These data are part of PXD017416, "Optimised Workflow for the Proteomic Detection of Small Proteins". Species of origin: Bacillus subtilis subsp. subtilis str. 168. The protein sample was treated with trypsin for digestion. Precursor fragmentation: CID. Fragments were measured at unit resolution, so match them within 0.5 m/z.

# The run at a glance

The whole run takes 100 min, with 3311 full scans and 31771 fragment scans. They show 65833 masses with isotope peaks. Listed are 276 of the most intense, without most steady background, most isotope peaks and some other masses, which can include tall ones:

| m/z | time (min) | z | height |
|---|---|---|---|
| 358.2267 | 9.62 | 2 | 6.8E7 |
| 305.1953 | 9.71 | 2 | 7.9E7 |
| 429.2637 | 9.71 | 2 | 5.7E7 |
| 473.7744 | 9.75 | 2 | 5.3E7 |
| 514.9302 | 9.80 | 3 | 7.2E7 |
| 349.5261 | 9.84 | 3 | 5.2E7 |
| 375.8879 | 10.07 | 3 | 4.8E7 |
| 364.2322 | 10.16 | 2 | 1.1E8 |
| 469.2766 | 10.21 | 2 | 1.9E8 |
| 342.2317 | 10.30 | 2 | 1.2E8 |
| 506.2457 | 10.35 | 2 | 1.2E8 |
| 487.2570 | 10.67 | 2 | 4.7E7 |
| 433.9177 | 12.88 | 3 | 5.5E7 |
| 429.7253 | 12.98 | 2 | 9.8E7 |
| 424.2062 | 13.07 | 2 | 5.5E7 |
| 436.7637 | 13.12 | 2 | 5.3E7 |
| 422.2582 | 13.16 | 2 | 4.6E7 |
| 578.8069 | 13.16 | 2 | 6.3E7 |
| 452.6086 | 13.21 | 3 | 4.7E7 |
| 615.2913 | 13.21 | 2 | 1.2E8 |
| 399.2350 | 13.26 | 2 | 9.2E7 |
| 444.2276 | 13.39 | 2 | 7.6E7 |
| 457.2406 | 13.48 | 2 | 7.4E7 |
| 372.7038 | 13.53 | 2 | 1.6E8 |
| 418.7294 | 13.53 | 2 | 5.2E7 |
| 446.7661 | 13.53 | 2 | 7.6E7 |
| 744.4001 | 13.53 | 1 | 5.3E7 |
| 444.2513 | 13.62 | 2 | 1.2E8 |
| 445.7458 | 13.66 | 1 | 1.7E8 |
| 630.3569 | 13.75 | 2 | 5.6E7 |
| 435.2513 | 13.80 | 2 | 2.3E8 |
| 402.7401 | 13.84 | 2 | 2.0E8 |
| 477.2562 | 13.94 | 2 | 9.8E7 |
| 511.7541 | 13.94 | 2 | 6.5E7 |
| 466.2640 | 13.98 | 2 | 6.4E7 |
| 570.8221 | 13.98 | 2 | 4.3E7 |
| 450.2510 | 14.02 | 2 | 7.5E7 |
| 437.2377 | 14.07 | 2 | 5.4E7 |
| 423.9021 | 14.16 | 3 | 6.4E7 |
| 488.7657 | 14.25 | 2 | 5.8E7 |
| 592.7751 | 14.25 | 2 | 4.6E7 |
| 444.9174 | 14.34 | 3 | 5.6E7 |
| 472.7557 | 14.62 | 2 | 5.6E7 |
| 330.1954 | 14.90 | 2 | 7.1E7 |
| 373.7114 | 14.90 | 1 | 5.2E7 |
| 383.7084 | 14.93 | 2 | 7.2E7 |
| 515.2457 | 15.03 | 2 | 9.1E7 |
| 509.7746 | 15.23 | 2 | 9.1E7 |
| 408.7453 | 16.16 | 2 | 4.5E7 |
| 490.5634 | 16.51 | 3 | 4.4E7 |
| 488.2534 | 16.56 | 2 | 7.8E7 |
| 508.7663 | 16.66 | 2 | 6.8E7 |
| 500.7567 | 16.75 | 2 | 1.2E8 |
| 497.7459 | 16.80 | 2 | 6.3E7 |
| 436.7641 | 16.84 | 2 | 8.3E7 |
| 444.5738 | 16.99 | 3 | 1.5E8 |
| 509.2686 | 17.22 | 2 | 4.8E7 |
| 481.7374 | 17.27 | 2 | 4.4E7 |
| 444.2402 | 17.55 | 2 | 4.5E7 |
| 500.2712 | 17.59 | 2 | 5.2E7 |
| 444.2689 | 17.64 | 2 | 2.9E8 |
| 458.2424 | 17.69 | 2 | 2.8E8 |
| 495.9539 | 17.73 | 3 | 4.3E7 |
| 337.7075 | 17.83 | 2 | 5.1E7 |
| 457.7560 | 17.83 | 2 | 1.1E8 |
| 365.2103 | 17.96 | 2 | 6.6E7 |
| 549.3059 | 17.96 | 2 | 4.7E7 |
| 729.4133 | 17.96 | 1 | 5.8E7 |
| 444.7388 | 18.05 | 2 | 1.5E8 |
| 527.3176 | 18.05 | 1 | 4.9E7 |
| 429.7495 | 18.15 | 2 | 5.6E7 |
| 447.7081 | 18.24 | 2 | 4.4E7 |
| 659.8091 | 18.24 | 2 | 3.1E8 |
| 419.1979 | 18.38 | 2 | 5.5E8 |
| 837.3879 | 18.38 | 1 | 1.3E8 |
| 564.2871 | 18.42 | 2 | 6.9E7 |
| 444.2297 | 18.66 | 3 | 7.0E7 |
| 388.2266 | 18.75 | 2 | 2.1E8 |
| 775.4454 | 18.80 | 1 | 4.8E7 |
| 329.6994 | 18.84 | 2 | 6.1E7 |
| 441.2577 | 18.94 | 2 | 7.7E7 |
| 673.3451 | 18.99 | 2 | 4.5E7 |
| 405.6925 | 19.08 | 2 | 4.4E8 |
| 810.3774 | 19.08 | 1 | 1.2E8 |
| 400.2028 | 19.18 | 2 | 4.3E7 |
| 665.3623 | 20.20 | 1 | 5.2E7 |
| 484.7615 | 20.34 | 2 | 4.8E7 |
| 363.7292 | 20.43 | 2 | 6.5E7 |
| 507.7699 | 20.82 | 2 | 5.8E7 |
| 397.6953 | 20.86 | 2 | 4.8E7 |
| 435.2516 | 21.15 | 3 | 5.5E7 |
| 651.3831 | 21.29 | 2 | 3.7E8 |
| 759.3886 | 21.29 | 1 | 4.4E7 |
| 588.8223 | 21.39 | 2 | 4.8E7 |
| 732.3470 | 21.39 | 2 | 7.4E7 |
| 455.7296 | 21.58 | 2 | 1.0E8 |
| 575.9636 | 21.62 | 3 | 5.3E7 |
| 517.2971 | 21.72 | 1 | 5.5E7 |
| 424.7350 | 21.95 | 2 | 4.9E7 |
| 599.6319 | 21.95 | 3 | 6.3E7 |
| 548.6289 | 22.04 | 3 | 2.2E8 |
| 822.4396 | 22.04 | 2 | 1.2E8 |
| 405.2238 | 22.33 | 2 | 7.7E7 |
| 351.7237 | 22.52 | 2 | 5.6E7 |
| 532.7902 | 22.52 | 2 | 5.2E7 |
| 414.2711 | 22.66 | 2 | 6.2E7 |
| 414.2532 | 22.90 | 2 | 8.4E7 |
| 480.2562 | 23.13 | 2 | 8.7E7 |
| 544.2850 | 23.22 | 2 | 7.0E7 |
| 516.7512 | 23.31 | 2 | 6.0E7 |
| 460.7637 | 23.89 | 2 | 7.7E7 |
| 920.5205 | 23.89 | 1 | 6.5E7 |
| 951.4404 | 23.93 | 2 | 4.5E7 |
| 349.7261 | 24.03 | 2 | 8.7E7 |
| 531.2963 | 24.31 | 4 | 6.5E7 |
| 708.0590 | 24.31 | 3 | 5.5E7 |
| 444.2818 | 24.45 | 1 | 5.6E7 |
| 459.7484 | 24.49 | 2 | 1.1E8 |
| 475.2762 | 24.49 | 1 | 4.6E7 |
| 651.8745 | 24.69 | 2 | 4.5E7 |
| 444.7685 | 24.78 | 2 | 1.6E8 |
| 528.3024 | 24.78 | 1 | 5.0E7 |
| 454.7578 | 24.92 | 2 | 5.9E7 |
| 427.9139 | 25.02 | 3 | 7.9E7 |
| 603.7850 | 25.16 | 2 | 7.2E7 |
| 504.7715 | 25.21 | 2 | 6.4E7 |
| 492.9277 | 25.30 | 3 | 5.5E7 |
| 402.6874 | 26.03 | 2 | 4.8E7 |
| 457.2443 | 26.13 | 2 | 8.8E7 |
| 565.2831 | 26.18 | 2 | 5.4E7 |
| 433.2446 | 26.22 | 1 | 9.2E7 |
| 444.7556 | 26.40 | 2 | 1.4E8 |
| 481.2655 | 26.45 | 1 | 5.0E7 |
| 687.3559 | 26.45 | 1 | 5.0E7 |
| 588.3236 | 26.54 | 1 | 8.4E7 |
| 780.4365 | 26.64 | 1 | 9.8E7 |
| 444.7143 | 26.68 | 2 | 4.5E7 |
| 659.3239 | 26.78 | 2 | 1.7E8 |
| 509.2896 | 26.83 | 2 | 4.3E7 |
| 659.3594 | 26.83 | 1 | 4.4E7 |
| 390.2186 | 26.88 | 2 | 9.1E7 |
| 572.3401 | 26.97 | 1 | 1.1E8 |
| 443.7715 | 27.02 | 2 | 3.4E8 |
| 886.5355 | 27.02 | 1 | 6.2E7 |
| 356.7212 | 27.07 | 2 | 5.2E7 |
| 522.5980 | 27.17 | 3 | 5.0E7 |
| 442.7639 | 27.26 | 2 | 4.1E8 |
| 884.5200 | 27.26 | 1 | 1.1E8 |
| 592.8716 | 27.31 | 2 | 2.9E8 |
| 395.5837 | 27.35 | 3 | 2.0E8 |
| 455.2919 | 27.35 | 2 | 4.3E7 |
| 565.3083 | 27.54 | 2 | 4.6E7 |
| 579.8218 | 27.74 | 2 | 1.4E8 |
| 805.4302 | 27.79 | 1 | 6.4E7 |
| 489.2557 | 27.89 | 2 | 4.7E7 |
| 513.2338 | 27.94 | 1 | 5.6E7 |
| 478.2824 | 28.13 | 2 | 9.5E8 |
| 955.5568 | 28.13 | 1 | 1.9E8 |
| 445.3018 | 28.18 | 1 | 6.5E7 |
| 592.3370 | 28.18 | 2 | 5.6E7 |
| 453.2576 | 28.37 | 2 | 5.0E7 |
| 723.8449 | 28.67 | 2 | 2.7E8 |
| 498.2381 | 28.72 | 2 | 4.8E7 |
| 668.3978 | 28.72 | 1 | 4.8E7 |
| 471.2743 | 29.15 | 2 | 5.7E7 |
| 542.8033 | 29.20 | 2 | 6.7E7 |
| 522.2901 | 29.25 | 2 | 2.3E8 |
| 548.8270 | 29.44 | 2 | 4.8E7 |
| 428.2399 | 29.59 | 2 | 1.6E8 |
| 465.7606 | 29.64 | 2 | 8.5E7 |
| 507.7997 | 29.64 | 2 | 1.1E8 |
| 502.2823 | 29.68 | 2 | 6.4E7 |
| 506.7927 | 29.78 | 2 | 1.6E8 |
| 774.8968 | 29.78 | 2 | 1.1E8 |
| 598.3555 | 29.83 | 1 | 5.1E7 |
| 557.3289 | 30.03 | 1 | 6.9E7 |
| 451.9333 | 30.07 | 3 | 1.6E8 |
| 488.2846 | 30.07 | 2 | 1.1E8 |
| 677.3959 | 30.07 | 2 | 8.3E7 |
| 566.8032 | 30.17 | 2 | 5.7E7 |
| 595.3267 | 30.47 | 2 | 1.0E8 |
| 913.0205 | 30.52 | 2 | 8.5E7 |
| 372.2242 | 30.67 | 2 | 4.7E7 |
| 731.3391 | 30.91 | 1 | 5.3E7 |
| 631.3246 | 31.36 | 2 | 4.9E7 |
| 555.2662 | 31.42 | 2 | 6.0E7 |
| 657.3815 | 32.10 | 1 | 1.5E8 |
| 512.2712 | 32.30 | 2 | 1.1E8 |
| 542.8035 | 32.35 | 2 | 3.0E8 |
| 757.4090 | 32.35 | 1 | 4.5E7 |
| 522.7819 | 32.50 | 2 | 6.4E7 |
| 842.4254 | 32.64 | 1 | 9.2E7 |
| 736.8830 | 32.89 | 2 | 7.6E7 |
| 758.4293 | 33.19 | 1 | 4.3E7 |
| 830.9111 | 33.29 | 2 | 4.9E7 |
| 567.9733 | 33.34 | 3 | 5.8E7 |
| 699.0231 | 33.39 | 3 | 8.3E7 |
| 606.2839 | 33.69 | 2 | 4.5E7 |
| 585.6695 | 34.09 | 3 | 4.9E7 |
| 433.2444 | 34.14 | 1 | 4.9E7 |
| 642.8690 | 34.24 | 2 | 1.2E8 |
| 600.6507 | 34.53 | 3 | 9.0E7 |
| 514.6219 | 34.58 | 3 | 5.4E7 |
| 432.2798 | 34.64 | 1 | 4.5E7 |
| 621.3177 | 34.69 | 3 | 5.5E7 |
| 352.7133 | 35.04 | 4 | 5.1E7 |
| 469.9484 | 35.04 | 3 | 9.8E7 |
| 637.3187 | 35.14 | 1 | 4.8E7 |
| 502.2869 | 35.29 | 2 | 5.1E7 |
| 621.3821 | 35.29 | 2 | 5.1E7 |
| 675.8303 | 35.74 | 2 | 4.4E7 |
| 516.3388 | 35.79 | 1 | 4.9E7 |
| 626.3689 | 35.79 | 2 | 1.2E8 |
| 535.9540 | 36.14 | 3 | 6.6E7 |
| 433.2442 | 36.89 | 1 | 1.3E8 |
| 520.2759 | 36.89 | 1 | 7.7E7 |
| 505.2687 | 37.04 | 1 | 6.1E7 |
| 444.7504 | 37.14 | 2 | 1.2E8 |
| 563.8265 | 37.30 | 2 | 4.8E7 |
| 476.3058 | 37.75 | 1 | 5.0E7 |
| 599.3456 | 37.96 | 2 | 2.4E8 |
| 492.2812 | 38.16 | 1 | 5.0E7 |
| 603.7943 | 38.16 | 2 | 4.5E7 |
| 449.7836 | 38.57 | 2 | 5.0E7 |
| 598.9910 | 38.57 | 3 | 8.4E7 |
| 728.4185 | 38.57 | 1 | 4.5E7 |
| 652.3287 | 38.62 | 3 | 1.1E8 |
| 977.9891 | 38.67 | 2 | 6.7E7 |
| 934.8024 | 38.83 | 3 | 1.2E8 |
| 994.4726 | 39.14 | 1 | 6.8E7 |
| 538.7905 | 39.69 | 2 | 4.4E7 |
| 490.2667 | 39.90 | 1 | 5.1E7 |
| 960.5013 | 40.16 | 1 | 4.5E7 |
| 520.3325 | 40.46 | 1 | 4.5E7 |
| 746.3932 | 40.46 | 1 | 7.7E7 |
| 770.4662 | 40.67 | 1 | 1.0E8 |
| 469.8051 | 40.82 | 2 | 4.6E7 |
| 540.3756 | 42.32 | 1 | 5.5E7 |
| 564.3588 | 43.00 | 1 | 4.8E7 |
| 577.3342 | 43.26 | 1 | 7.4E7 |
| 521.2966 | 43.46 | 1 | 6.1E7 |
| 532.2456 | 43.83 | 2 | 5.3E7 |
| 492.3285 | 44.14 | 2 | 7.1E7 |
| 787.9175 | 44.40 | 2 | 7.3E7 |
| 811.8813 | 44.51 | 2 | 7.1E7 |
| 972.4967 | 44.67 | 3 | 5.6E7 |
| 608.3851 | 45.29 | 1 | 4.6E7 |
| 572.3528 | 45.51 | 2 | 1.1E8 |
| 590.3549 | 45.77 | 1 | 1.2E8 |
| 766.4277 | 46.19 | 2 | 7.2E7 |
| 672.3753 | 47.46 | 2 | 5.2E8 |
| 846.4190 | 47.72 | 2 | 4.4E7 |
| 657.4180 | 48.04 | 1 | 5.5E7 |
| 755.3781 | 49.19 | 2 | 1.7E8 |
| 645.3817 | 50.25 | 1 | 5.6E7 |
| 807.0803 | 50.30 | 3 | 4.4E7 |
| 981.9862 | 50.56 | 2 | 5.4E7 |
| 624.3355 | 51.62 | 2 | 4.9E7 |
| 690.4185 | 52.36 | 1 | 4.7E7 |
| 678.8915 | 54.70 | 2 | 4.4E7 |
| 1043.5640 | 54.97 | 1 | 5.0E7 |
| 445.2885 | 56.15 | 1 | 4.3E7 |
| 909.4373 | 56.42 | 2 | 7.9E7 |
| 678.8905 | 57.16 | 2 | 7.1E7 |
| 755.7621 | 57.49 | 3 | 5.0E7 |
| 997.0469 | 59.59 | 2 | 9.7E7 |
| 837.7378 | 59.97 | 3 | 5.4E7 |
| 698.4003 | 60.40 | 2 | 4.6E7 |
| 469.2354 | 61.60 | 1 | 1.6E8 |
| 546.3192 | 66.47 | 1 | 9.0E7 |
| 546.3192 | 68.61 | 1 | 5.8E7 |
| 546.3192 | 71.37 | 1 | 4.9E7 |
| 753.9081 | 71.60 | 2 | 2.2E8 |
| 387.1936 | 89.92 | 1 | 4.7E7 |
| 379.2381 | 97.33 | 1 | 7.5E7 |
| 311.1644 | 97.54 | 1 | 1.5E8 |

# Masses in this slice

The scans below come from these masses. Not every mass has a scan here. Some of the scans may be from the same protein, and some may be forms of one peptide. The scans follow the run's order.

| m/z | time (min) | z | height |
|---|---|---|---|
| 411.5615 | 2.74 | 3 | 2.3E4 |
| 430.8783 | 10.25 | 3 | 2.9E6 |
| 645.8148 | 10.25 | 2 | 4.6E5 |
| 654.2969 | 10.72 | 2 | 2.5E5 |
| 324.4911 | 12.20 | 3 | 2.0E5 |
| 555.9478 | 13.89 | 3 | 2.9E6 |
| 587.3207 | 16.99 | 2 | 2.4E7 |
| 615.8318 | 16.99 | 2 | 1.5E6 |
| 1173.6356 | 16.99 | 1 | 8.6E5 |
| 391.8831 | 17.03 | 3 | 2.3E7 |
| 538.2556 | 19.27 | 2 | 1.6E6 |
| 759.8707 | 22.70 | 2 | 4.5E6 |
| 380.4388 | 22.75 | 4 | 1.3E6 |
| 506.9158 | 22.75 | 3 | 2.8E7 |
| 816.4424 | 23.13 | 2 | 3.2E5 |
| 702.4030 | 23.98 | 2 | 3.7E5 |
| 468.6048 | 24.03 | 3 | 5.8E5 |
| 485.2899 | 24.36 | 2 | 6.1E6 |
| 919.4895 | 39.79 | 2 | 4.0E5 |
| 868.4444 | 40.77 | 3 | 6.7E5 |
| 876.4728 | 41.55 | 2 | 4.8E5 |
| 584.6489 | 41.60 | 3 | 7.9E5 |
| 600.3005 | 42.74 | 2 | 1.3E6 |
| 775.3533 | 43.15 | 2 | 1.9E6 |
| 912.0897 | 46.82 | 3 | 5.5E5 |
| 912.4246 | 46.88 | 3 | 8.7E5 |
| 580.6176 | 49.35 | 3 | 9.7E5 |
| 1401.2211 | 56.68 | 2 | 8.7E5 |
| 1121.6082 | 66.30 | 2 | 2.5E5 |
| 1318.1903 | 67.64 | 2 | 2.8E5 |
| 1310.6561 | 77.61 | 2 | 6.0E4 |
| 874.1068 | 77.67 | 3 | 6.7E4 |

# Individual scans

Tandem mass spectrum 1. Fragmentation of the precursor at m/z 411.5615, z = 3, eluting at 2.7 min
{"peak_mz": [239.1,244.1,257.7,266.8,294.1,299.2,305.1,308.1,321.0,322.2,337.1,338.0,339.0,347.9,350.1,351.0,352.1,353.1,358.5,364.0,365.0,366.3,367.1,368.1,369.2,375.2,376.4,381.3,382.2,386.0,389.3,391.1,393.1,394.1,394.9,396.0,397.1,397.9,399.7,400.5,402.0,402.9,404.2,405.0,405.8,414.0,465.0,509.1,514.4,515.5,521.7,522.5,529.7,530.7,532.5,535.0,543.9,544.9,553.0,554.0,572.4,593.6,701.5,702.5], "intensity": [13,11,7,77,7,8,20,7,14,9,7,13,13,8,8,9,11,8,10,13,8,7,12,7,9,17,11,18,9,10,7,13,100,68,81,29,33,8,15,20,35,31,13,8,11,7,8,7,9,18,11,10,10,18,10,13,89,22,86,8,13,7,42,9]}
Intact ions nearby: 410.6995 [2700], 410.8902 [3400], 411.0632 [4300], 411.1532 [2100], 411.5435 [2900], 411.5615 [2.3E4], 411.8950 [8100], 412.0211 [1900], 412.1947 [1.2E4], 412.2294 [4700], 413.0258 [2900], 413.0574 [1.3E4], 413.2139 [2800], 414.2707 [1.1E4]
Possible identities:
* TARSVGEARASK (90%)
Peak annotations: 543.9 (b11²⁺), 266.8 (y5²⁺), 701.5 (b7), 305.1 (y3), 572.4 (b6), 405.8 (p-H2O³⁺), 532.5 (y5), 702.5 (b7 M+1), 514.4 (y5-H2O), 465.0 (b9²⁺)

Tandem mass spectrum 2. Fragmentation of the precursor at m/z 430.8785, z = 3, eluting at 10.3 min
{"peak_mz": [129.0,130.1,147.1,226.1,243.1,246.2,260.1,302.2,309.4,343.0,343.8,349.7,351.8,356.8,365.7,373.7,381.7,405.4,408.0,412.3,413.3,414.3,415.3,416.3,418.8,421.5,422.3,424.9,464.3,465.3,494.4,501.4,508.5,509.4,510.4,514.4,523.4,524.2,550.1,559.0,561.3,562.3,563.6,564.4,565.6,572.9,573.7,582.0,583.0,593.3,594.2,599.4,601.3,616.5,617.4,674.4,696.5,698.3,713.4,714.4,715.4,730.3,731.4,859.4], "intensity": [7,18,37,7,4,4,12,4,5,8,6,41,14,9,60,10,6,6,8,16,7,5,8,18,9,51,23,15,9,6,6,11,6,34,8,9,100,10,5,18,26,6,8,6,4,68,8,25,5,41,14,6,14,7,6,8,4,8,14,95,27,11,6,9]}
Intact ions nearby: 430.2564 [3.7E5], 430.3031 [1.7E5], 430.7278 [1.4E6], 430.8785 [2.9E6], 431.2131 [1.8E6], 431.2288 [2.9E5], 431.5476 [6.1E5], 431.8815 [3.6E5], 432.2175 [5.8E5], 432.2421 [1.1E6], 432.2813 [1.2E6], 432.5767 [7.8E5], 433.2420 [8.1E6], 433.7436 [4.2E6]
Possible identities:
* RYSGEHEWVK (99%)
Peak annotations: 523.4 (b8²⁺), 572.9 (b9²⁺), 365.7 (b6²⁺), 593.3 (b5), 349.7 (y5²⁺), 147.1 (y1), 561.3 (y4), 130.1 (y1-NH3), 559.0 (y9-H2O²⁺), 424.9 (p-H2O³⁺), 594.2 (b5 M+1), 730.3 (b6), 514.4 (b8-H2O²⁺), 464.3 (b4), 859.4 (b7), 356.8 (b6-H2O²⁺), 698.3 (y5), 415.3 (y3-NH3), 562.3 (y4 M+1), 731.4 (b6 M+1), 302.2 (b2-H2O), 246.2 (y2)

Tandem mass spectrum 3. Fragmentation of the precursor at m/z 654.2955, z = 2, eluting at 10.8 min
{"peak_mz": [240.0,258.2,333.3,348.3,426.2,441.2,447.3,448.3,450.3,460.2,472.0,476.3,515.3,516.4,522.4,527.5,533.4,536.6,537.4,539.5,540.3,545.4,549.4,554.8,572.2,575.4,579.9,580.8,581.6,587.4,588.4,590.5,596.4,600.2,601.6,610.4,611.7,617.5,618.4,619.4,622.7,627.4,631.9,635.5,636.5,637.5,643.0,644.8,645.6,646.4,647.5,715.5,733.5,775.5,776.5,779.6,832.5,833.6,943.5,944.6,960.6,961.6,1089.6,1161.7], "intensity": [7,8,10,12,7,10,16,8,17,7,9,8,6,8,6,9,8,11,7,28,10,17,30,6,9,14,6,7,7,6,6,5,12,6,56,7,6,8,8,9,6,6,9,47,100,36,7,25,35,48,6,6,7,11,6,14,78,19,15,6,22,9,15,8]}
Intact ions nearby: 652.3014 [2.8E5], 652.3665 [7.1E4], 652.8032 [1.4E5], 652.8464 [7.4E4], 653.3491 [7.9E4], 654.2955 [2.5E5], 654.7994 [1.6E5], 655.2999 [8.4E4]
Possible identities:
* FAEQGEAQNGEK (99%)
Peak annotations: 832.5 (y8), 646.4 (y6), 645.6 (p-H2O²⁺), 960.6 (y9), 833.6 (y8 M+1), 545.4 (y10²⁺), 447.3 (y4), 943.5 (y9-NH3), 1089.6 (y10), 575.4 (y5), 348.3 (b3), 775.5 (y7), 333.3 (y3), 961.6 (y9 M+1), 472.0 (y9-H2O²⁺), 476.3 (b4), 1161.7 (b11), 516.4 (b5-NH3), 258.2 (y2-H2O), 533.4 (b5), 580.8 (y11²⁺), 733.5 (b7), 647.5 (y6 M+1), 515.3 (b5-H2O), 776.5 (y7 M+1), 715.5 (b7-H2O), 944.6 (y9-NH3 M+1)

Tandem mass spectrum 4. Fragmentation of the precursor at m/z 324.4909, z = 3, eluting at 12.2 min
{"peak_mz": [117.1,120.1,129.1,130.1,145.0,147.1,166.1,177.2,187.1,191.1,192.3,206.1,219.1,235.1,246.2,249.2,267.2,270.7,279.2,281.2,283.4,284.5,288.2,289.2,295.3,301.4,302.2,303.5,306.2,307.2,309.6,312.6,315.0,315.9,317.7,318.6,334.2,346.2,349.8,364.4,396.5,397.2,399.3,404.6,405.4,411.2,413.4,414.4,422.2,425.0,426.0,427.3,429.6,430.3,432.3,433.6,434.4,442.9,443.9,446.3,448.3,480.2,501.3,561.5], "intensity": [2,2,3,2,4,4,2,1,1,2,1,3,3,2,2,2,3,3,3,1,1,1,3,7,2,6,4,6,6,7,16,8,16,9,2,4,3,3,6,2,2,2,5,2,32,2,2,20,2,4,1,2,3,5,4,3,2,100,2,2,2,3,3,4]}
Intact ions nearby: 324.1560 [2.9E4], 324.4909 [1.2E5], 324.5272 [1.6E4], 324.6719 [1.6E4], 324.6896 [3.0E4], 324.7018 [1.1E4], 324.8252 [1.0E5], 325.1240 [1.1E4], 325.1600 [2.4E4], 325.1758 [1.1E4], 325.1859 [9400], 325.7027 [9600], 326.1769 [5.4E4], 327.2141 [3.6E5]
Possible identities:
* SGEHEWVK (99%)
Peak annotations: 442.9 (y7²⁺), 405.4 (y6-H2O²⁺), 414.4 (y6²⁺), 432.3 (y3), 145.0 (b2), 147.1 (y1)

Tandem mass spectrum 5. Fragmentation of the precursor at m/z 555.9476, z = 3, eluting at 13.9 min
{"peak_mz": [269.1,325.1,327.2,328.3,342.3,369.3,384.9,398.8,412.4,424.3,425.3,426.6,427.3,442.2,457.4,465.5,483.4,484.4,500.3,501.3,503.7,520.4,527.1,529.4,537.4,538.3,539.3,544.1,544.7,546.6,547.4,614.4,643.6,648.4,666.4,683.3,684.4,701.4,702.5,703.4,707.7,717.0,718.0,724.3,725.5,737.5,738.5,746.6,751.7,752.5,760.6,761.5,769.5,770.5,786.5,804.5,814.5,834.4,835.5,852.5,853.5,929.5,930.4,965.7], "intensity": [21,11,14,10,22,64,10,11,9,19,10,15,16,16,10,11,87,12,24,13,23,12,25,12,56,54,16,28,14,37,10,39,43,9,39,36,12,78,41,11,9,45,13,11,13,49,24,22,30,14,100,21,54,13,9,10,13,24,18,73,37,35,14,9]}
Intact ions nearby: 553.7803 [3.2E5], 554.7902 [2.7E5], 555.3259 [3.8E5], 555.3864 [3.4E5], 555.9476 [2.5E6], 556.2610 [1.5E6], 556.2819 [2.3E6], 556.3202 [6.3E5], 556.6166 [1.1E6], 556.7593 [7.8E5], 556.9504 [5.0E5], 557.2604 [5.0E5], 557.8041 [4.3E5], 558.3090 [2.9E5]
Possible identities:
* RNASAGGSLDAERFSK (99%)
Peak annotations: 760.6 (b15²⁺), 483.4 (y8²⁺), 701.4 (b8), 852.5 (y7), 369.3 (y6²⁺), 537.4 (y4), 737.5 (y6), 717.0 (b14²⁺), 643.6 (b13²⁺), 702.5 (b8 M+1), 614.4 (b7), 666.4 (y5), 853.5 (y7 M+1), 929.5 (b10), 527.1 (y9²⁺), 500.3 (b5), 834.4 (y7-H2O), 738.5 (y6 M+1), 342.3 (b3), 930.4 (b10 M+1), 814.5 (b9), 465.5 (b10²⁺), 965.7 (y8), 648.4 (y5-H2O)

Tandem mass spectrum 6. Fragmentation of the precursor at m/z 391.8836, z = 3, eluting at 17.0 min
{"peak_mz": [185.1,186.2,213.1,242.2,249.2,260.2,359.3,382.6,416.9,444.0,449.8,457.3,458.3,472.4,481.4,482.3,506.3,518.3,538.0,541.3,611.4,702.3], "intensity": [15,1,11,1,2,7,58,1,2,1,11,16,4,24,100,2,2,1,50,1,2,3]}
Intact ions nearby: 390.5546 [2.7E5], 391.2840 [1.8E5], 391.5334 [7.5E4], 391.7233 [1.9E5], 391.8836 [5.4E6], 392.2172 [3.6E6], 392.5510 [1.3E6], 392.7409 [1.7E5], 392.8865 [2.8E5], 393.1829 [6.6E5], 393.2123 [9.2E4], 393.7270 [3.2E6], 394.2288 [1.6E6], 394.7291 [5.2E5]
Possible identities:
* VIEDAKEEIK (99%)
Peak annotations: 481.4 (y8²⁺), 359.3 (y6²⁺), 538.0 (y9²⁺), 472.4 (y8-H2O²⁺), 457.3 (b4), 185.1 (a2), 213.1 (b2), 260.2 (y2), 458.3 (b4 M+1)

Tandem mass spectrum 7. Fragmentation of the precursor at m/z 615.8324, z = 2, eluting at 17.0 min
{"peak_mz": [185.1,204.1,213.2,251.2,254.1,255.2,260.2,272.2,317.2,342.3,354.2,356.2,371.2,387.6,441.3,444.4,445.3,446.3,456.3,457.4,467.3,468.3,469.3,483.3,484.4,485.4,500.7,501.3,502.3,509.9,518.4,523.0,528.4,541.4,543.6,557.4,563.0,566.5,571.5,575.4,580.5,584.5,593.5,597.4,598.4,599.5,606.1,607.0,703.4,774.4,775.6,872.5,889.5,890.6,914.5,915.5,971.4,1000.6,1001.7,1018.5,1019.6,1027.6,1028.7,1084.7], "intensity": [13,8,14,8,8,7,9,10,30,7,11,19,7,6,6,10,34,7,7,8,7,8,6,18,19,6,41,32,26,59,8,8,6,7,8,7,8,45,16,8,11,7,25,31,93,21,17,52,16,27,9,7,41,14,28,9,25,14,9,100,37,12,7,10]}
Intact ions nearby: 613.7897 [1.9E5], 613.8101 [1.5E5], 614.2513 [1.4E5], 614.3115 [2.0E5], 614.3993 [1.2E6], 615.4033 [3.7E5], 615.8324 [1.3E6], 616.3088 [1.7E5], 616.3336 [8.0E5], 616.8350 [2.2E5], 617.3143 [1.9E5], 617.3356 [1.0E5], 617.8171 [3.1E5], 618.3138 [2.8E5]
Possible identities:
* VIEDAKEE[Carbamidomethyl]IK (35%)
* VIEDAKE[Carbamidomethyl]EIK (20%)
* VIEDAKEEIK[Carbamidomethyl] (15%)
* VIEDAK[Carbamidomethyl]EEIK (5%)
The fragments leave the site open.
Peak annotations for the leading candidate: 1018.5 (y8), 509.9 (y8²⁺), 607.0 (p-H2O²⁺), 566.5 (y9²⁺), 889.5 (y7), 1019.6 (y8 M+1), 445.3 (y7²⁺), 774.4 (y6), 971.4 (b8), 703.4 (y5), 1000.6 (y8-H2O), 213.2 (b2), 890.6 (y7 M+1), 185.1 (a2), 1084.7 (b9), 1001.7 (y8-H2O M+1), 260.2 (y2), 775.6 (y6 M+1), 457.4 (b4), 575.4 (y4), 872.5 (y7-NH3), 342.3 (b3), 528.4 (b5)

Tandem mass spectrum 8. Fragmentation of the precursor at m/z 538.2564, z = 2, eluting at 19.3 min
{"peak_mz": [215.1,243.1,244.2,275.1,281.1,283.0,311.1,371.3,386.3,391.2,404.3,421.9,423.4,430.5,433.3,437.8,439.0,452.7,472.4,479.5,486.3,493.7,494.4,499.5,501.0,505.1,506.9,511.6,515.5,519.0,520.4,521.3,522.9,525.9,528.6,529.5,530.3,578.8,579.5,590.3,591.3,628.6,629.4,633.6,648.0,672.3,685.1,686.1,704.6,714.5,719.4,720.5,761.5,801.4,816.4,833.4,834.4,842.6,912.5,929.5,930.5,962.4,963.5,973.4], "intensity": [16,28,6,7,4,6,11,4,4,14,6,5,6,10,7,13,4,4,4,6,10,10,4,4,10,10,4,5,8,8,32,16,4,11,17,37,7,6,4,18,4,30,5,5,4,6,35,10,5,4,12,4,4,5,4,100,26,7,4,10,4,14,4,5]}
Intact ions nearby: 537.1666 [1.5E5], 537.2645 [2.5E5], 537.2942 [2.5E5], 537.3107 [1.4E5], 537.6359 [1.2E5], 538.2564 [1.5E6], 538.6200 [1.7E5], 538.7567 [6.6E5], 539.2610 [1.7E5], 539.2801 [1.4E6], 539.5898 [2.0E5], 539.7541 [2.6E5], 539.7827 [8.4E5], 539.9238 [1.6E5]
Possible identities:
* IENEWEQK (99%)
Peak annotations: 833.4 (y6), 529.5 (p-H2O²⁺), 243.1 (b2), 834.4 (y6 M+1), 590.3 (y4), 215.1 (a2), 962.4 (y7), 719.4 (y5), 929.5 (b7), 486.3 (b4), 275.1 (y2), 404.3 (y3), 672.3 (b5), 801.4 (b6), 816.4 (y6-NH3), 591.3 (y4 M+1), 720.5 (y5 M+1), 963.5 (y7 M+1), 912.5 (b7-NH3), 386.3 (y3-H2O), 930.5 (b7 M+1)

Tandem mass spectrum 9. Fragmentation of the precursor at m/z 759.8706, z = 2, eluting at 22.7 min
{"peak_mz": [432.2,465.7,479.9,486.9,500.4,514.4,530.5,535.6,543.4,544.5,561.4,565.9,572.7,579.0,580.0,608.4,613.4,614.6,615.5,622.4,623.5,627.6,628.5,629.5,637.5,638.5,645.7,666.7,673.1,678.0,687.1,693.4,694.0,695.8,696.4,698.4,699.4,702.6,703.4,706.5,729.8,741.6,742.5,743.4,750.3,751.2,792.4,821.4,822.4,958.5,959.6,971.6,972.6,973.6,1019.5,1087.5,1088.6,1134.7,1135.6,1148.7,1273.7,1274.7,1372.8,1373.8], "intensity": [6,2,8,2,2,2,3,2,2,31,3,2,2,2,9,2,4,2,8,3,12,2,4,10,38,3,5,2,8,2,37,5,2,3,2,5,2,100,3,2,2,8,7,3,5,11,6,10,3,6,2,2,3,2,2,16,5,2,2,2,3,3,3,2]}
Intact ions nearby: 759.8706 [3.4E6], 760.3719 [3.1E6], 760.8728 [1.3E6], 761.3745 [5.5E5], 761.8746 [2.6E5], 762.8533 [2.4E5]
Compared with scan 2, this peptide measures about 228.11 Da heavier. The peaks in common include scan 2's y4 and y5. Shifted by that mass, divided by the ion's charge: that scan's b5 to 821.4 (b7 here), b6 to 958.5 (b8 here), b6²⁺ to 479.9 (b8²⁺ here), b7 to 1087.5 (b9 here), b8²⁺ to 637.5 (b10²⁺ here).
Possible identities:
* DLRYSGEHEWVK (99%)
Peak annotations: 702.6 (y11²⁺), 637.5 (b10²⁺), 687.1 (b11²⁺), 544.5 (b9²⁺), 1087.5 (b9), 751.2 (p-H2O²⁺), 821.4 (b7), 479.9 (b8²⁺), 958.5 (b8), 432.2 (y3), 698.4 (y5), 1088.6 (b9 M+1), 822.4 (b7 M+1), 561.4 (y4), 959.6 (b8 M+1), 1134.7 (y9), 699.4 (y5 M+1), 1135.6 (y9 M+1)

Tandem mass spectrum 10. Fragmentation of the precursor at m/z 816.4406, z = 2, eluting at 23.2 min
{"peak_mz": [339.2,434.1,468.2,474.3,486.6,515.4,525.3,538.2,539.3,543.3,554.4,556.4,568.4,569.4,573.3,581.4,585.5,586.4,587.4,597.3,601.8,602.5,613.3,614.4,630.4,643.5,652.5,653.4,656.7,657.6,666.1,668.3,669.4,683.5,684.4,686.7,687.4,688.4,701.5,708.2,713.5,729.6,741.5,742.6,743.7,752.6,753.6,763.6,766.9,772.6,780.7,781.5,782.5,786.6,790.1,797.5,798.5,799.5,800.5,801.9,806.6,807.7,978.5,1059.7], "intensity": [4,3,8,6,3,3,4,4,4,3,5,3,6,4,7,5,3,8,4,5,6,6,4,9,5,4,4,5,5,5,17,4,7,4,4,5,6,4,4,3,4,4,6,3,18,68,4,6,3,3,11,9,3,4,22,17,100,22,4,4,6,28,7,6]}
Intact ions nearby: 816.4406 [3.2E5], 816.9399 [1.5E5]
Possible identities: no confident match

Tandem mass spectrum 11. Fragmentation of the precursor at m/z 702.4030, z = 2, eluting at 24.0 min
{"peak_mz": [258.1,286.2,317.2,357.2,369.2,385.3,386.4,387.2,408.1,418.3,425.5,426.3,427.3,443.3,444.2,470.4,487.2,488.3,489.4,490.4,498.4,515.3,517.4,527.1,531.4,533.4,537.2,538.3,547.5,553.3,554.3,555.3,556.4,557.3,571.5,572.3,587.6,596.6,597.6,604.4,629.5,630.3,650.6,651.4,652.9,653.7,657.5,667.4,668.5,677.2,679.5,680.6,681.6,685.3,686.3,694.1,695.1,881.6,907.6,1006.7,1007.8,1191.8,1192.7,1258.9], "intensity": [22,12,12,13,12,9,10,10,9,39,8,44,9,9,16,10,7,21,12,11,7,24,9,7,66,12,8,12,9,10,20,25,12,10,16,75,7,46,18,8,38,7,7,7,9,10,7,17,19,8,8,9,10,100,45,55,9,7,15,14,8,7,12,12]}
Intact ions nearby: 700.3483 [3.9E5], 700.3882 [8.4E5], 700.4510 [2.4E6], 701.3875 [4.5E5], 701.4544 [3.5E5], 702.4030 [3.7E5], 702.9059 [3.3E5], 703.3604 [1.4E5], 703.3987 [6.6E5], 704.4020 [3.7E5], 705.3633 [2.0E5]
Possible identities:
* VIGQVEVRQTFK (99%)
Peak annotations: 596.6 (y10²⁺), 629.5 (b11²⁺), 907.6 (y7), 1006.7 (y8), 652.9 (y11²⁺), 679.5 (y5), 1007.8 (y8 M+1), 1191.8 (y10), 881.6 (b8)

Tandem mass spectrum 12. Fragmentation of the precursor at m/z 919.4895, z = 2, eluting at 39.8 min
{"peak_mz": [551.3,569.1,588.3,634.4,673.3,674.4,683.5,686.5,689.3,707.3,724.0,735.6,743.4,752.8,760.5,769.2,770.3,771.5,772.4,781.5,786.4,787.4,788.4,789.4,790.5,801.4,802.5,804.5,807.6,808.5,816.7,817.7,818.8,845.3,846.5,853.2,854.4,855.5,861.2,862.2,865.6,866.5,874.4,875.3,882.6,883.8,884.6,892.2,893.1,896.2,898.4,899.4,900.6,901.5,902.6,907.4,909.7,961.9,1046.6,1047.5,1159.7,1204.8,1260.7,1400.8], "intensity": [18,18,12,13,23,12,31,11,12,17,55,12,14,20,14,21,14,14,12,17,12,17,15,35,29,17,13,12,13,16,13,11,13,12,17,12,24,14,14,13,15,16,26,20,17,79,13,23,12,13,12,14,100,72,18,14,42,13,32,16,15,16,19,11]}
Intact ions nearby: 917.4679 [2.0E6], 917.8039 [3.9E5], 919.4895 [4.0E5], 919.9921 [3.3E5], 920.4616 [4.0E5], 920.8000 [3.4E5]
Possible identities:
* LYDGETLEPLRIQYK (99%)
Peak annotations: 724.0 (y12²⁺), 1046.6 (y8), 1260.7 (y10), 551.3 (y4), 781.5 (y13²⁺), 707.3 (y5), 1047.5 (y8 M+1), 1159.7 (y9), 1400.8 (b12)

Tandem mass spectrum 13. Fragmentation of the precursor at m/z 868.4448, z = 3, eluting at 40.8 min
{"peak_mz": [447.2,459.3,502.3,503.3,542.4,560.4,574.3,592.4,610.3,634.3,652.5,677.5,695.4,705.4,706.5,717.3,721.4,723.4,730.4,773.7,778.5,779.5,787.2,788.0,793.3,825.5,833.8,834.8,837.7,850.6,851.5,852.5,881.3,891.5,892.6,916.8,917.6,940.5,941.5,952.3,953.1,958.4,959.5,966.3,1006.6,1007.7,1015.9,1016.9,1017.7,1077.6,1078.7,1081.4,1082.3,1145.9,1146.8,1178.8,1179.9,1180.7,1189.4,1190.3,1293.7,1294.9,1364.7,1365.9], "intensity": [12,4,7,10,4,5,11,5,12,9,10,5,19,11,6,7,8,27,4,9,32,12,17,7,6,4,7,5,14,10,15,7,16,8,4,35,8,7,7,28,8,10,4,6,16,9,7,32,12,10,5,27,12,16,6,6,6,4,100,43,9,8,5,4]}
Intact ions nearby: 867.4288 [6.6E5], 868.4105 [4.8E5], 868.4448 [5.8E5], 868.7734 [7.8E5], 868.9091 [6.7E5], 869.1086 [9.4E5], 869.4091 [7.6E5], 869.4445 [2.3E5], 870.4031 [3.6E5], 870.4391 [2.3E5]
Possible identities:
* LLSEEEAASQIQQFNPGRTPYPK (99%)
Peak annotations: 1189.4 (y21²⁺), 916.8 (y16²⁺), 1016.9 (y18²⁺), 952.3 (y17²⁺), 1081.4 (y19²⁺), 1145.9 (y20²⁺), 881.3 (y15²⁺), 837.7 (y14²⁺), 705.4 (b13-H2O²⁺), 773.7 (y13²⁺), 788.0 (b14²⁺)

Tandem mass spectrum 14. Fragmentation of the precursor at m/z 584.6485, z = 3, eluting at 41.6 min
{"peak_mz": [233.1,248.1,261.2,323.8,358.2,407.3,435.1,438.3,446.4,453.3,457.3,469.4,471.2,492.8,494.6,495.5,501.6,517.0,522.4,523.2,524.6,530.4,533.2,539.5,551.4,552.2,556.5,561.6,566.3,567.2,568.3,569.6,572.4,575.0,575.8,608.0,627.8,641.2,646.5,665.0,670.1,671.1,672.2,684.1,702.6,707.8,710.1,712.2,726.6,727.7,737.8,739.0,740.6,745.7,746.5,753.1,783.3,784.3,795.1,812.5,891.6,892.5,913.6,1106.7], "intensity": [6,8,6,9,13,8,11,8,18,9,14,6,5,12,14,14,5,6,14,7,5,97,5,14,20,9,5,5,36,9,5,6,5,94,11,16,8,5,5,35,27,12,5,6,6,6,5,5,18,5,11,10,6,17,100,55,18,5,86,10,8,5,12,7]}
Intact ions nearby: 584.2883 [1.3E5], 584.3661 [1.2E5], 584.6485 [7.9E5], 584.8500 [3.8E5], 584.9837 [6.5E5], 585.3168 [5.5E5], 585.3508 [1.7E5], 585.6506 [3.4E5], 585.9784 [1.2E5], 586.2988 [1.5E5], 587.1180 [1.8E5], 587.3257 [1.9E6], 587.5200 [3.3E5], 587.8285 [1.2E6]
Possible identities:
* YPYNLLINDLRETK (99%)
Peak annotations: 746.5 (y12²⁺), 530.4 (y13³⁺), 795.1 (y13²⁺), 753.1 (b12²⁺), 665.0 (y11²⁺), 551.4 (y9²⁺), 608.0 (y10²⁺), 494.6 (y8²⁺), 323.8 (y5²⁺), 248.1 (y2), 438.3 (y7²⁺), 1106.7 (b9), 261.2 (b2), 233.1 (a2), 533.2 (y4), 646.5 (y5)

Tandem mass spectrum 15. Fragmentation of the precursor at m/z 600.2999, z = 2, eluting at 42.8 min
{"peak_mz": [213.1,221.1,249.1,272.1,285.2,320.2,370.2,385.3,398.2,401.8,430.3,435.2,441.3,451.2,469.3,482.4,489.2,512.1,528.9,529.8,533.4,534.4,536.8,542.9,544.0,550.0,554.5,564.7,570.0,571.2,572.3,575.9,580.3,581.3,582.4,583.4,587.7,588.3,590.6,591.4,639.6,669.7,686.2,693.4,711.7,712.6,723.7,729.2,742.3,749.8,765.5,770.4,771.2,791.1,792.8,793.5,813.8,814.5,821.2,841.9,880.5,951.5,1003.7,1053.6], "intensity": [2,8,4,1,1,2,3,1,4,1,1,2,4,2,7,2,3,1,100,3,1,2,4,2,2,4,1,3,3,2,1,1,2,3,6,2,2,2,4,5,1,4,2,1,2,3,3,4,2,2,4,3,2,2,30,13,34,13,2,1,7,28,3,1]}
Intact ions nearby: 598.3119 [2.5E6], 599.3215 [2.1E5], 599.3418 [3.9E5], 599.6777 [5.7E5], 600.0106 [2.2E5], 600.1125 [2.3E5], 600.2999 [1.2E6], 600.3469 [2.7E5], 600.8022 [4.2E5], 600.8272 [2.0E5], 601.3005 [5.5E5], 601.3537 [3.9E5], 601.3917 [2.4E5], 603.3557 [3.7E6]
Possible identities:
* TFADYLNEVK (90%)
Peak annotations: 951.5 (y8), 221.1 (a2), 880.5 (y7), 591.4 (p-H2O²⁺), 765.5 (y6), 249.1 (b2), 550.0 (y9²⁺), 489.2 (y4)

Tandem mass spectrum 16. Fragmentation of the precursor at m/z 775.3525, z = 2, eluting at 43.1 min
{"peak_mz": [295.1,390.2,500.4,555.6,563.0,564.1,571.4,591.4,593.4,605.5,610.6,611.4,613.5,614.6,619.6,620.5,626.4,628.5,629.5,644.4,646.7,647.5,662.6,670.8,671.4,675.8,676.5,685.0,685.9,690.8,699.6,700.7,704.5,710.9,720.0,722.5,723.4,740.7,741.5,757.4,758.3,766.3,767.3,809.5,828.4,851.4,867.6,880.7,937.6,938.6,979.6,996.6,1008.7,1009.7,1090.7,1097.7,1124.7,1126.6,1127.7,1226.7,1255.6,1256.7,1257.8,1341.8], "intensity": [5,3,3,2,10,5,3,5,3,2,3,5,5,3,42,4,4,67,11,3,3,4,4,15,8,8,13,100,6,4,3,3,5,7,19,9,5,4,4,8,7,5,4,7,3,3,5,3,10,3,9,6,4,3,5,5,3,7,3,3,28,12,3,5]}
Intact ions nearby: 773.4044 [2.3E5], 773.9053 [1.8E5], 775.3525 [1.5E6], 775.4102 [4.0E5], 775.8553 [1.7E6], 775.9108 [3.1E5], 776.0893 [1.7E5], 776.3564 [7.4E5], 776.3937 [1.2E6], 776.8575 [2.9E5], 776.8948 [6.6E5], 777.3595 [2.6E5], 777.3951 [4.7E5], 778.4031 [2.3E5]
Possible identities:
* MPHNLEEQFEIY (99%)
Peak annotations: 685.0 (b11²⁺), 628.5 (b10²⁺), 619.6 (b10-H2O²⁺), 1255.6 (b10), 1256.7 (b10 M+1), 722.5 (b6), 979.6 (b8), 1126.6 (b9), 723.4 (b6 M+1), 704.5 (b6-H2O), 295.1 (y2), 828.4 (y6), 593.4 (b5), 571.4 (y4), 851.4 (b7), 699.6 (y5), 1127.7 (b9 M+1)

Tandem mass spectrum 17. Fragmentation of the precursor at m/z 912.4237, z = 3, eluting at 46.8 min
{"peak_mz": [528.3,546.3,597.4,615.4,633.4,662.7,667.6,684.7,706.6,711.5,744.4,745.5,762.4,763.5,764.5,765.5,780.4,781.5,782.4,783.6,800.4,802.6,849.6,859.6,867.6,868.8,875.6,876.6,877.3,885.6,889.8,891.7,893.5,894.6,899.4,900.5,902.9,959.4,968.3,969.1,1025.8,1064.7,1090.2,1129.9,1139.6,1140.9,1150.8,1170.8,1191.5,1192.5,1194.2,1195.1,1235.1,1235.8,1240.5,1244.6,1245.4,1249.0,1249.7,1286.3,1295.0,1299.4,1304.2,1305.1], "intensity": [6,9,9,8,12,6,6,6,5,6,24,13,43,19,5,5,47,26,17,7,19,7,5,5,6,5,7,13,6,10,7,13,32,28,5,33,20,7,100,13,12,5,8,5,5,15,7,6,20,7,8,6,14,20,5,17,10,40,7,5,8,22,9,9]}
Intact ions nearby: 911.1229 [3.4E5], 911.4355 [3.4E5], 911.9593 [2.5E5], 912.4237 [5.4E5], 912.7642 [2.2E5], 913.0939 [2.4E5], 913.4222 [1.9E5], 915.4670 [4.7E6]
Possible identities:
* HTDTTEDPN[Deamidated]AIEFISQWSREETK (45%)
* HTDTTEDPNAIEFISQ[Deamidated]WSREETK (40%)
Peak annotations for the leading candidate: 968.3 (y16²⁺), 1249.0 (y21²⁺), 744.4 (b19³⁺), 1299.4 (y22²⁺), 1235.8 (b21-H2O²⁺), 1191.5 (y20²⁺), 800.4 (b7), 1244.6 (b21²⁺), 1140.9 (y19²⁺), 1025.8 (y17²⁺), 1295.0 (b22²⁺)

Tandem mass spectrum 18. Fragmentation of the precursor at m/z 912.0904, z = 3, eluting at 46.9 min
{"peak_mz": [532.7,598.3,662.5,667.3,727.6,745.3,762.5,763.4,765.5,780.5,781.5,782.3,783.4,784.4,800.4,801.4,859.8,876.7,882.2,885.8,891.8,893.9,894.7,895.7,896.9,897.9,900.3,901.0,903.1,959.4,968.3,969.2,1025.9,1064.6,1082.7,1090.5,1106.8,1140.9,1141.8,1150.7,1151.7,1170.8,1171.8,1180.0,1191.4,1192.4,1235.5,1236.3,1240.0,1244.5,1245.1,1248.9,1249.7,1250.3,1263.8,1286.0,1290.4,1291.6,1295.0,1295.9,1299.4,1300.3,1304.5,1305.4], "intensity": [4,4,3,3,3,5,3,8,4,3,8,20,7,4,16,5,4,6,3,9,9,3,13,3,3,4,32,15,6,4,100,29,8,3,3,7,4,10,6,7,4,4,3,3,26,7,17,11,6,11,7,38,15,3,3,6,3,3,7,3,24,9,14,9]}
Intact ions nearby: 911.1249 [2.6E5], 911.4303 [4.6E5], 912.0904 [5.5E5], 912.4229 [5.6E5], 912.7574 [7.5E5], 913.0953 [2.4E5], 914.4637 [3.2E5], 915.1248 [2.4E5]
Possible identities:
* HTDTTEDPNAIEFISQWSREETK (99%)
Peak annotations: 968.3 (y16²⁺), 1248.9 (y21²⁺), 900.3 (b16²⁺), 1191.4 (y20²⁺), 1299.4 (y22²⁺), 782.3 (b7-H2O), 1235.5 (b21-H2O²⁺ or b21-NH3²⁺), 800.4 (b7), 1244.5 (b21²⁺), 1140.9 (y19²⁺), 891.8 (b16-NH3²⁺ or b16-H2O²⁺), 1025.9 (y17²⁺), 783.4 (b7-H2O M+1), 801.4 (b7 M+1), 598.3 (b11²⁺), 667.3 (b6-H2O)

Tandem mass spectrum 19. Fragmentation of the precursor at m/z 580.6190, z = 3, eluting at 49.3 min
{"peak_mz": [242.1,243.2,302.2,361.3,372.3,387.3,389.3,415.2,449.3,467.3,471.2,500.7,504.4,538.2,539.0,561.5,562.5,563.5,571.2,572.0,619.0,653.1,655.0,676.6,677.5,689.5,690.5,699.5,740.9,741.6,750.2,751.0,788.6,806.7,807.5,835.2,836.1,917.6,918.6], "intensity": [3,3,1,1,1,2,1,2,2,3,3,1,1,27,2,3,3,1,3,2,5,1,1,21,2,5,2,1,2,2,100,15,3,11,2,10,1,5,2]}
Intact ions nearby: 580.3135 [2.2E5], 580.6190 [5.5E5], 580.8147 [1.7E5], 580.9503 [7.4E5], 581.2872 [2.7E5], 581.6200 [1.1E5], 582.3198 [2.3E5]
Possible identities:
* AGIFDNFFETGGHSLK (99%)
Peak annotations: 750.2 (y13²⁺), 538.2 (y14³⁺), 676.6 (y12²⁺), 806.7 (y14²⁺), 835.2 (y15²⁺), 619.0 (y11²⁺), 467.3 (y4-NH3)

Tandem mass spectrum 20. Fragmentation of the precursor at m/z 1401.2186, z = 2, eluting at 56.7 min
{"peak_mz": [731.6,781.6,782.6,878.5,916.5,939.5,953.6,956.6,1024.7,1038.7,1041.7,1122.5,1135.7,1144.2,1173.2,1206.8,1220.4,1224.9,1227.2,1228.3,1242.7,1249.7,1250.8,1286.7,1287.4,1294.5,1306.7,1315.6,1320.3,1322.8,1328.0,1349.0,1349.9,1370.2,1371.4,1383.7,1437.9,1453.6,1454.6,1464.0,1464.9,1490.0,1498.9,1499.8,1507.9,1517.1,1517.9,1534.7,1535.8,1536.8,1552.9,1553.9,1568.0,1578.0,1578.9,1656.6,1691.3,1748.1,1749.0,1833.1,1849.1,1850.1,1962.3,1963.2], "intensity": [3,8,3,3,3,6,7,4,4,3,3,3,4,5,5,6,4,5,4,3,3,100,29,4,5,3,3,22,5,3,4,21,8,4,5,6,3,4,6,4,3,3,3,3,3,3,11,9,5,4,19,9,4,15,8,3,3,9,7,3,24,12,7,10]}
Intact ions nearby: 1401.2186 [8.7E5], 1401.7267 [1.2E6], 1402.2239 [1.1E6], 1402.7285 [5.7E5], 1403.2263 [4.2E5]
Possible identities:
* TAGPSTPVEITGLNDVPQAGDQFLVFK (99%)
Peak annotations: 1249.7 (y11), 1250.8 (y11 M+1), 1849.1 (y17 or b19), 1315.6 (y25²⁺), 1349.0 (y12), 1552.9 (b16), 1578.0 (y14), 1963.2 (y18 M+1), 1553.9 (b16 M+1), 1748.1 (y16), 1534.7 (b16-H2O), 1349.9 (y12 M+1), 781.6 (y6), 1578.9 (y14 M+1), 1749.0 (y16 M+1), 1962.3 (y18), 1206.8 (b13-H2O), 1224.9 (b13), 1144.2 (y21²⁺), 1464.0 (y13), 1024.7 (y9), 1464.9 (y13 M+1), 782.6 (y6 M+1)

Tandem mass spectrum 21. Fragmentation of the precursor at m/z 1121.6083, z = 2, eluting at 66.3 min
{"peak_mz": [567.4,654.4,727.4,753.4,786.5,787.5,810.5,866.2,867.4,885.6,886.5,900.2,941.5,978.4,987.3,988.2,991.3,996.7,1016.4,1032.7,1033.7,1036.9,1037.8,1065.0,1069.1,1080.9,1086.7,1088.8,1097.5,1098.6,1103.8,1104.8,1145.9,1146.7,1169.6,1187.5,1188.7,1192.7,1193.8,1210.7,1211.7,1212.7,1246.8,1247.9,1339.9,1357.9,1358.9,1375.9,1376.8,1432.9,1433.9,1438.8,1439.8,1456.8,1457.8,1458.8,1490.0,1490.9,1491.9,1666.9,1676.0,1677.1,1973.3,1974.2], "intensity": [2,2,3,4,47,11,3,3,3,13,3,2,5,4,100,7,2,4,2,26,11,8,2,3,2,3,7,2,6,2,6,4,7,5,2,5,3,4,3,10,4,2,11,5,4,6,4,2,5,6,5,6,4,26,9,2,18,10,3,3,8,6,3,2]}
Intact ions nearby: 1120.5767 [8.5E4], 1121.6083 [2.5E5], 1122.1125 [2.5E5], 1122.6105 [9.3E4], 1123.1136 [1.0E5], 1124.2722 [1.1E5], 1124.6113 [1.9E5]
Possible identities:
* GLVPEAWGGETIFVPLSALTGK (99%)
Peak annotations: 987.3 (y19²⁺), 786.5 (y8), 1032.7 (y10), 1456.8 (b14), 1490.0 (y15), 885.6 (y9), 1246.8 (y12), 787.5 (y8 M+1), 1033.7 (y10 M+1), 1210.7 (b12), 1490.9 (y15 M+1), 1457.8 (b14 M+1), 1036.9 (y20²⁺), 1676.0 (y16), 1145.9 (y11), 1432.9 (y14), 1097.5 (b11), 1677.1 (y16 M+1), 1438.8 (b14-H2O), 1247.9 (y12 M+1), 1433.9 (y14 M+1), 1192.7 (b12-H2O), 1339.9 (b13-H2O), 1211.7 (b12 M+1), 753.4 (b7), 867.4 (b9), 1193.8 (b12-H2O M+1), 886.5 (y9 M+1), 810.5 (b8), 1666.9 (b16), 567.4 (b6), 1375.9 (y13), 1098.6 (b11 M+1)

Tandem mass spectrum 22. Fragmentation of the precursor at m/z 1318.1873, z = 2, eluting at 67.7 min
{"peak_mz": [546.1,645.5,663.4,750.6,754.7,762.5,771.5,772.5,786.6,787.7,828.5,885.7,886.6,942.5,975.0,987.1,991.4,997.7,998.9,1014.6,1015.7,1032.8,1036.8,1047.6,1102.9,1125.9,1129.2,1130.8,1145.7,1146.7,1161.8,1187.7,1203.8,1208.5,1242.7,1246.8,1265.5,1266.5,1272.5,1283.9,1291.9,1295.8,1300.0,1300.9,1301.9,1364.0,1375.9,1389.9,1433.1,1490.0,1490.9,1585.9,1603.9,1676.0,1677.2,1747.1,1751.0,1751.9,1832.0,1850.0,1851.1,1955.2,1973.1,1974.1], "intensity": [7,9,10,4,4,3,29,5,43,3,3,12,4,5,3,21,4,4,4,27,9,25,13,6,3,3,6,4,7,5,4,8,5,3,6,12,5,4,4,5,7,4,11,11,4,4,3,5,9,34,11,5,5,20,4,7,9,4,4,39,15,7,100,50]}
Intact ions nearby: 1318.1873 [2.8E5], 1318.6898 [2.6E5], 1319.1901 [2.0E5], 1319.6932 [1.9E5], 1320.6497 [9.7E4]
Relative to scan 21, this peptide measures about 393.16 Da heavier. The peaks in common include that scan's y11, y12, y13, y14, y15, y16, y19²⁺ and y20²⁺. Shifted by that mass: scan 21's b8 to 1203.8 (b11 here), b12 to 1603.9 (b15 here), b14 to 1850.0 (b17 here).
Possible identities:
* TEYGLVPEAWGGETIFVPLSALTGK (99%)
Peak annotations: 1973.1 (y19), 1974.1 (y19 M+1), 786.6 (y8), 1850.0 (b17), 1490.0 (y15), 1014.6 (y10-H2O), 1032.8 (y10), 987.1 (y19²⁺), 1676.0 (y16), 1851.1 (b17 M+1), 1036.8 (y20²⁺), 1246.8 (y12), 885.7 (y9), 663.4 (b6), 1015.7 (y10-H2O M+1), 1433.1 (y14), 645.5 (b6-H2O), 1751.0 (b16), 1955.2 (y19-H2O), 1747.1 (y17), 1145.7 (y11), 1242.7 (b12-H2O), 1203.8 (b11), 1603.9 (b15), 942.5 (b9-H2O), 1585.9 (b15-H2O), 1389.9 (b13), 886.6 (y9 M+1), 1832.0 (b17-H2O), 1751.9 (b16 M+1), 1375.9 (y13), 787.7 (y8 M+1)

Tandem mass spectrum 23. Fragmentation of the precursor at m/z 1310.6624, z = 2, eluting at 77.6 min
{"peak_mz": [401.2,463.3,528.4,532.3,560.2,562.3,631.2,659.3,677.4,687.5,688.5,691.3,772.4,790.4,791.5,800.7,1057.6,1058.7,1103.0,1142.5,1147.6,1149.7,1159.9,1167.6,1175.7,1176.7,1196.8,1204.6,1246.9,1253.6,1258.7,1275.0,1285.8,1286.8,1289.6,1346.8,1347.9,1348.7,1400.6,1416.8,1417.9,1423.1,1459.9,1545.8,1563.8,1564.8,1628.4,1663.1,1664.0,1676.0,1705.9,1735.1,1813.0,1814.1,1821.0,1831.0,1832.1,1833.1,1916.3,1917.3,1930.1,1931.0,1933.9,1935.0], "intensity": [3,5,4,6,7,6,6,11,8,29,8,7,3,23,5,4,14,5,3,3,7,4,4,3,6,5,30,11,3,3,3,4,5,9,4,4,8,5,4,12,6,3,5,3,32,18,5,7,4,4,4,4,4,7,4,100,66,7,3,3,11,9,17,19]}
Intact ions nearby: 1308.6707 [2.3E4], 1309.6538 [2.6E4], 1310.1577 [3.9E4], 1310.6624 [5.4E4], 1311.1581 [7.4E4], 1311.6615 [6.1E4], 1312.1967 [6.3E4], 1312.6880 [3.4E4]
Possible identities:
* DLPAYMVPAVFIQMDELPLTGN[Deamidated]GK (90%)
Peak annotations: 1831.0 (y17), 1832.1 (y17 M+1), 1563.8 (y14), 1196.8 (y22²⁺), 687.5 (y7), 790.4 (b7), 1935.0 (b17 M+1), 1564.8 (y14 M+1), 1933.9 (b17), 1057.6 (b10), 1416.8 (y13), 1930.1 (y18), 1204.6 (b11), 1286.8 (y12-NH3), 1931.0 (y18 M+1), 688.5 (y7 M+1), 691.3 (b6), 560.2 (b5), 532.3 (a5), 1175.7 (y11), 1058.7 (b10 M+1), 791.5 (b7 M+1), 800.7 (y8), 1813.0 (y17-H2O), 1821.0 (b16), 772.4 (b7-H2O), 1545.8 (y14-H2O)

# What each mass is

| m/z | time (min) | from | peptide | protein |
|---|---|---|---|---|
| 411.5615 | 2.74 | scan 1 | TARSVGEARASK | infB |
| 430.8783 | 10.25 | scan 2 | RYSGEHEWVK | gcvH |
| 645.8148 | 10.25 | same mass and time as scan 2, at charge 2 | RYSGEHEWVK | gcvH |
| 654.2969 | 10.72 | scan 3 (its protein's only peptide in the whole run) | FAEQGEAQNGEK | motA (rests on one peptide) |
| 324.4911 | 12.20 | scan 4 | SGEHEWVK | gcvH |
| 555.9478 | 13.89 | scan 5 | RNASAGGSLDAERFSK | srfAA |
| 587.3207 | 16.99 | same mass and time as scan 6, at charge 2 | VIEDAKEEIK | pdhA |
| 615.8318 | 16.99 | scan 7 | VIEDAKEE[Carbamidomethyl]IK (only a guess) | pdhA, if the peptide is right |
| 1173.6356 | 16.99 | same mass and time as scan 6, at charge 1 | VIEDAKEEIK | pdhA |
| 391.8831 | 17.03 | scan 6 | VIEDAKEEIK | pdhA |
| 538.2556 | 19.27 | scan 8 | IENEWEQK | pdhA |
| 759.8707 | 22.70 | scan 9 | DLRYSGEHEWVK | gcvH |
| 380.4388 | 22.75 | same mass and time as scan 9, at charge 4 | DLRYSGEHEWVK | gcvH |
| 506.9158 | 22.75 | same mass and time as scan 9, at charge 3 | DLRYSGEHEWVK | gcvH |
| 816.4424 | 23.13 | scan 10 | no label | - |
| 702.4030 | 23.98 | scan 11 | VIGQVEVRQTFK | infB |
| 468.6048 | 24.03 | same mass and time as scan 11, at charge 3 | VIGQVEVRQTFK | infB |
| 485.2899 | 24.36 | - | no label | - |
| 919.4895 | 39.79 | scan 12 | LYDGETLEPLRIQYK | srfAA |
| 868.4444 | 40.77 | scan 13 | LLSEEEAASQIQQFNPGRTPYPK | srfAA |
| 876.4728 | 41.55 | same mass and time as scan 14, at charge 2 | YPYNLLINDLRETK | srfAA |
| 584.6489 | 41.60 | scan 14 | YPYNLLINDLRETK | srfAA |
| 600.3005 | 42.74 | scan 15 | TFADYLNEVK | srfAA |
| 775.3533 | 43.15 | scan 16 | MPHNLEEQFEIY | pdhA |
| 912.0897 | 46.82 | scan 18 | HTDTTEDPNAIEFISQWSREETK | srfAA |
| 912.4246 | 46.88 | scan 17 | HTDTTEDPN[Deamidated]AIEFISQWSREETK (uncertain) | srfAA |
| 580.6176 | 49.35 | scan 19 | AGIFDNFFETGGHSLK | srfAA |
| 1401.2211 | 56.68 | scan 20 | TAGPSTPVEITGLNDVPQAGDQFLVFK | infB |
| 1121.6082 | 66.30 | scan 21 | GLVPEAWGGETIFVPLSALTGK | infB |
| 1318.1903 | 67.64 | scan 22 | TEYGLVPEAWGGETIFVPLSALTGK | infB |
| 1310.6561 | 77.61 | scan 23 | DLPAYMVPAVFIQMDELPLTGN[Deamidated]GK | srfAA |
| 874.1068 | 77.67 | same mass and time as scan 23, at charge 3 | DLPAYMVPAVFIQMDELPLTGN[Deamidated]GK | srfAA |

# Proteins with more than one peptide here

- Scans 1, 11, 20, 21 and 22: 5 peptides of Translation initiation factor IF-2 (infB, P17889). These scans cover residues 343-367, 447-473, 477-488 and 622-633 of its 716 residues.
- Scans 2, 4 and 9: 3 peptides of Glycine cleavage system H protein (gcvH, O32174). These scans cover residues 6-17 of its 127 residues.
- Scans 5, 12, 13, 14, 15, 17, 18, 19 and 23: 8 peptides of Surfactin synthase subunit 1 (srfAA, P27206). These scans cover residues 87-109, 214-229, 328-341, 993-1008, 1481-1503, 1966-1989, 2244-2258 and 2390-2399 of its 3587 residues.
- Scans 6, 8 and 16: 3 peptides of Pyruvate dehydrogenase E1 component subunit alpha (pdhA, P21881). These scans cover residues 289-296, 320-329 and 354-365 of its 371 residues. Scan 7 may belong here too.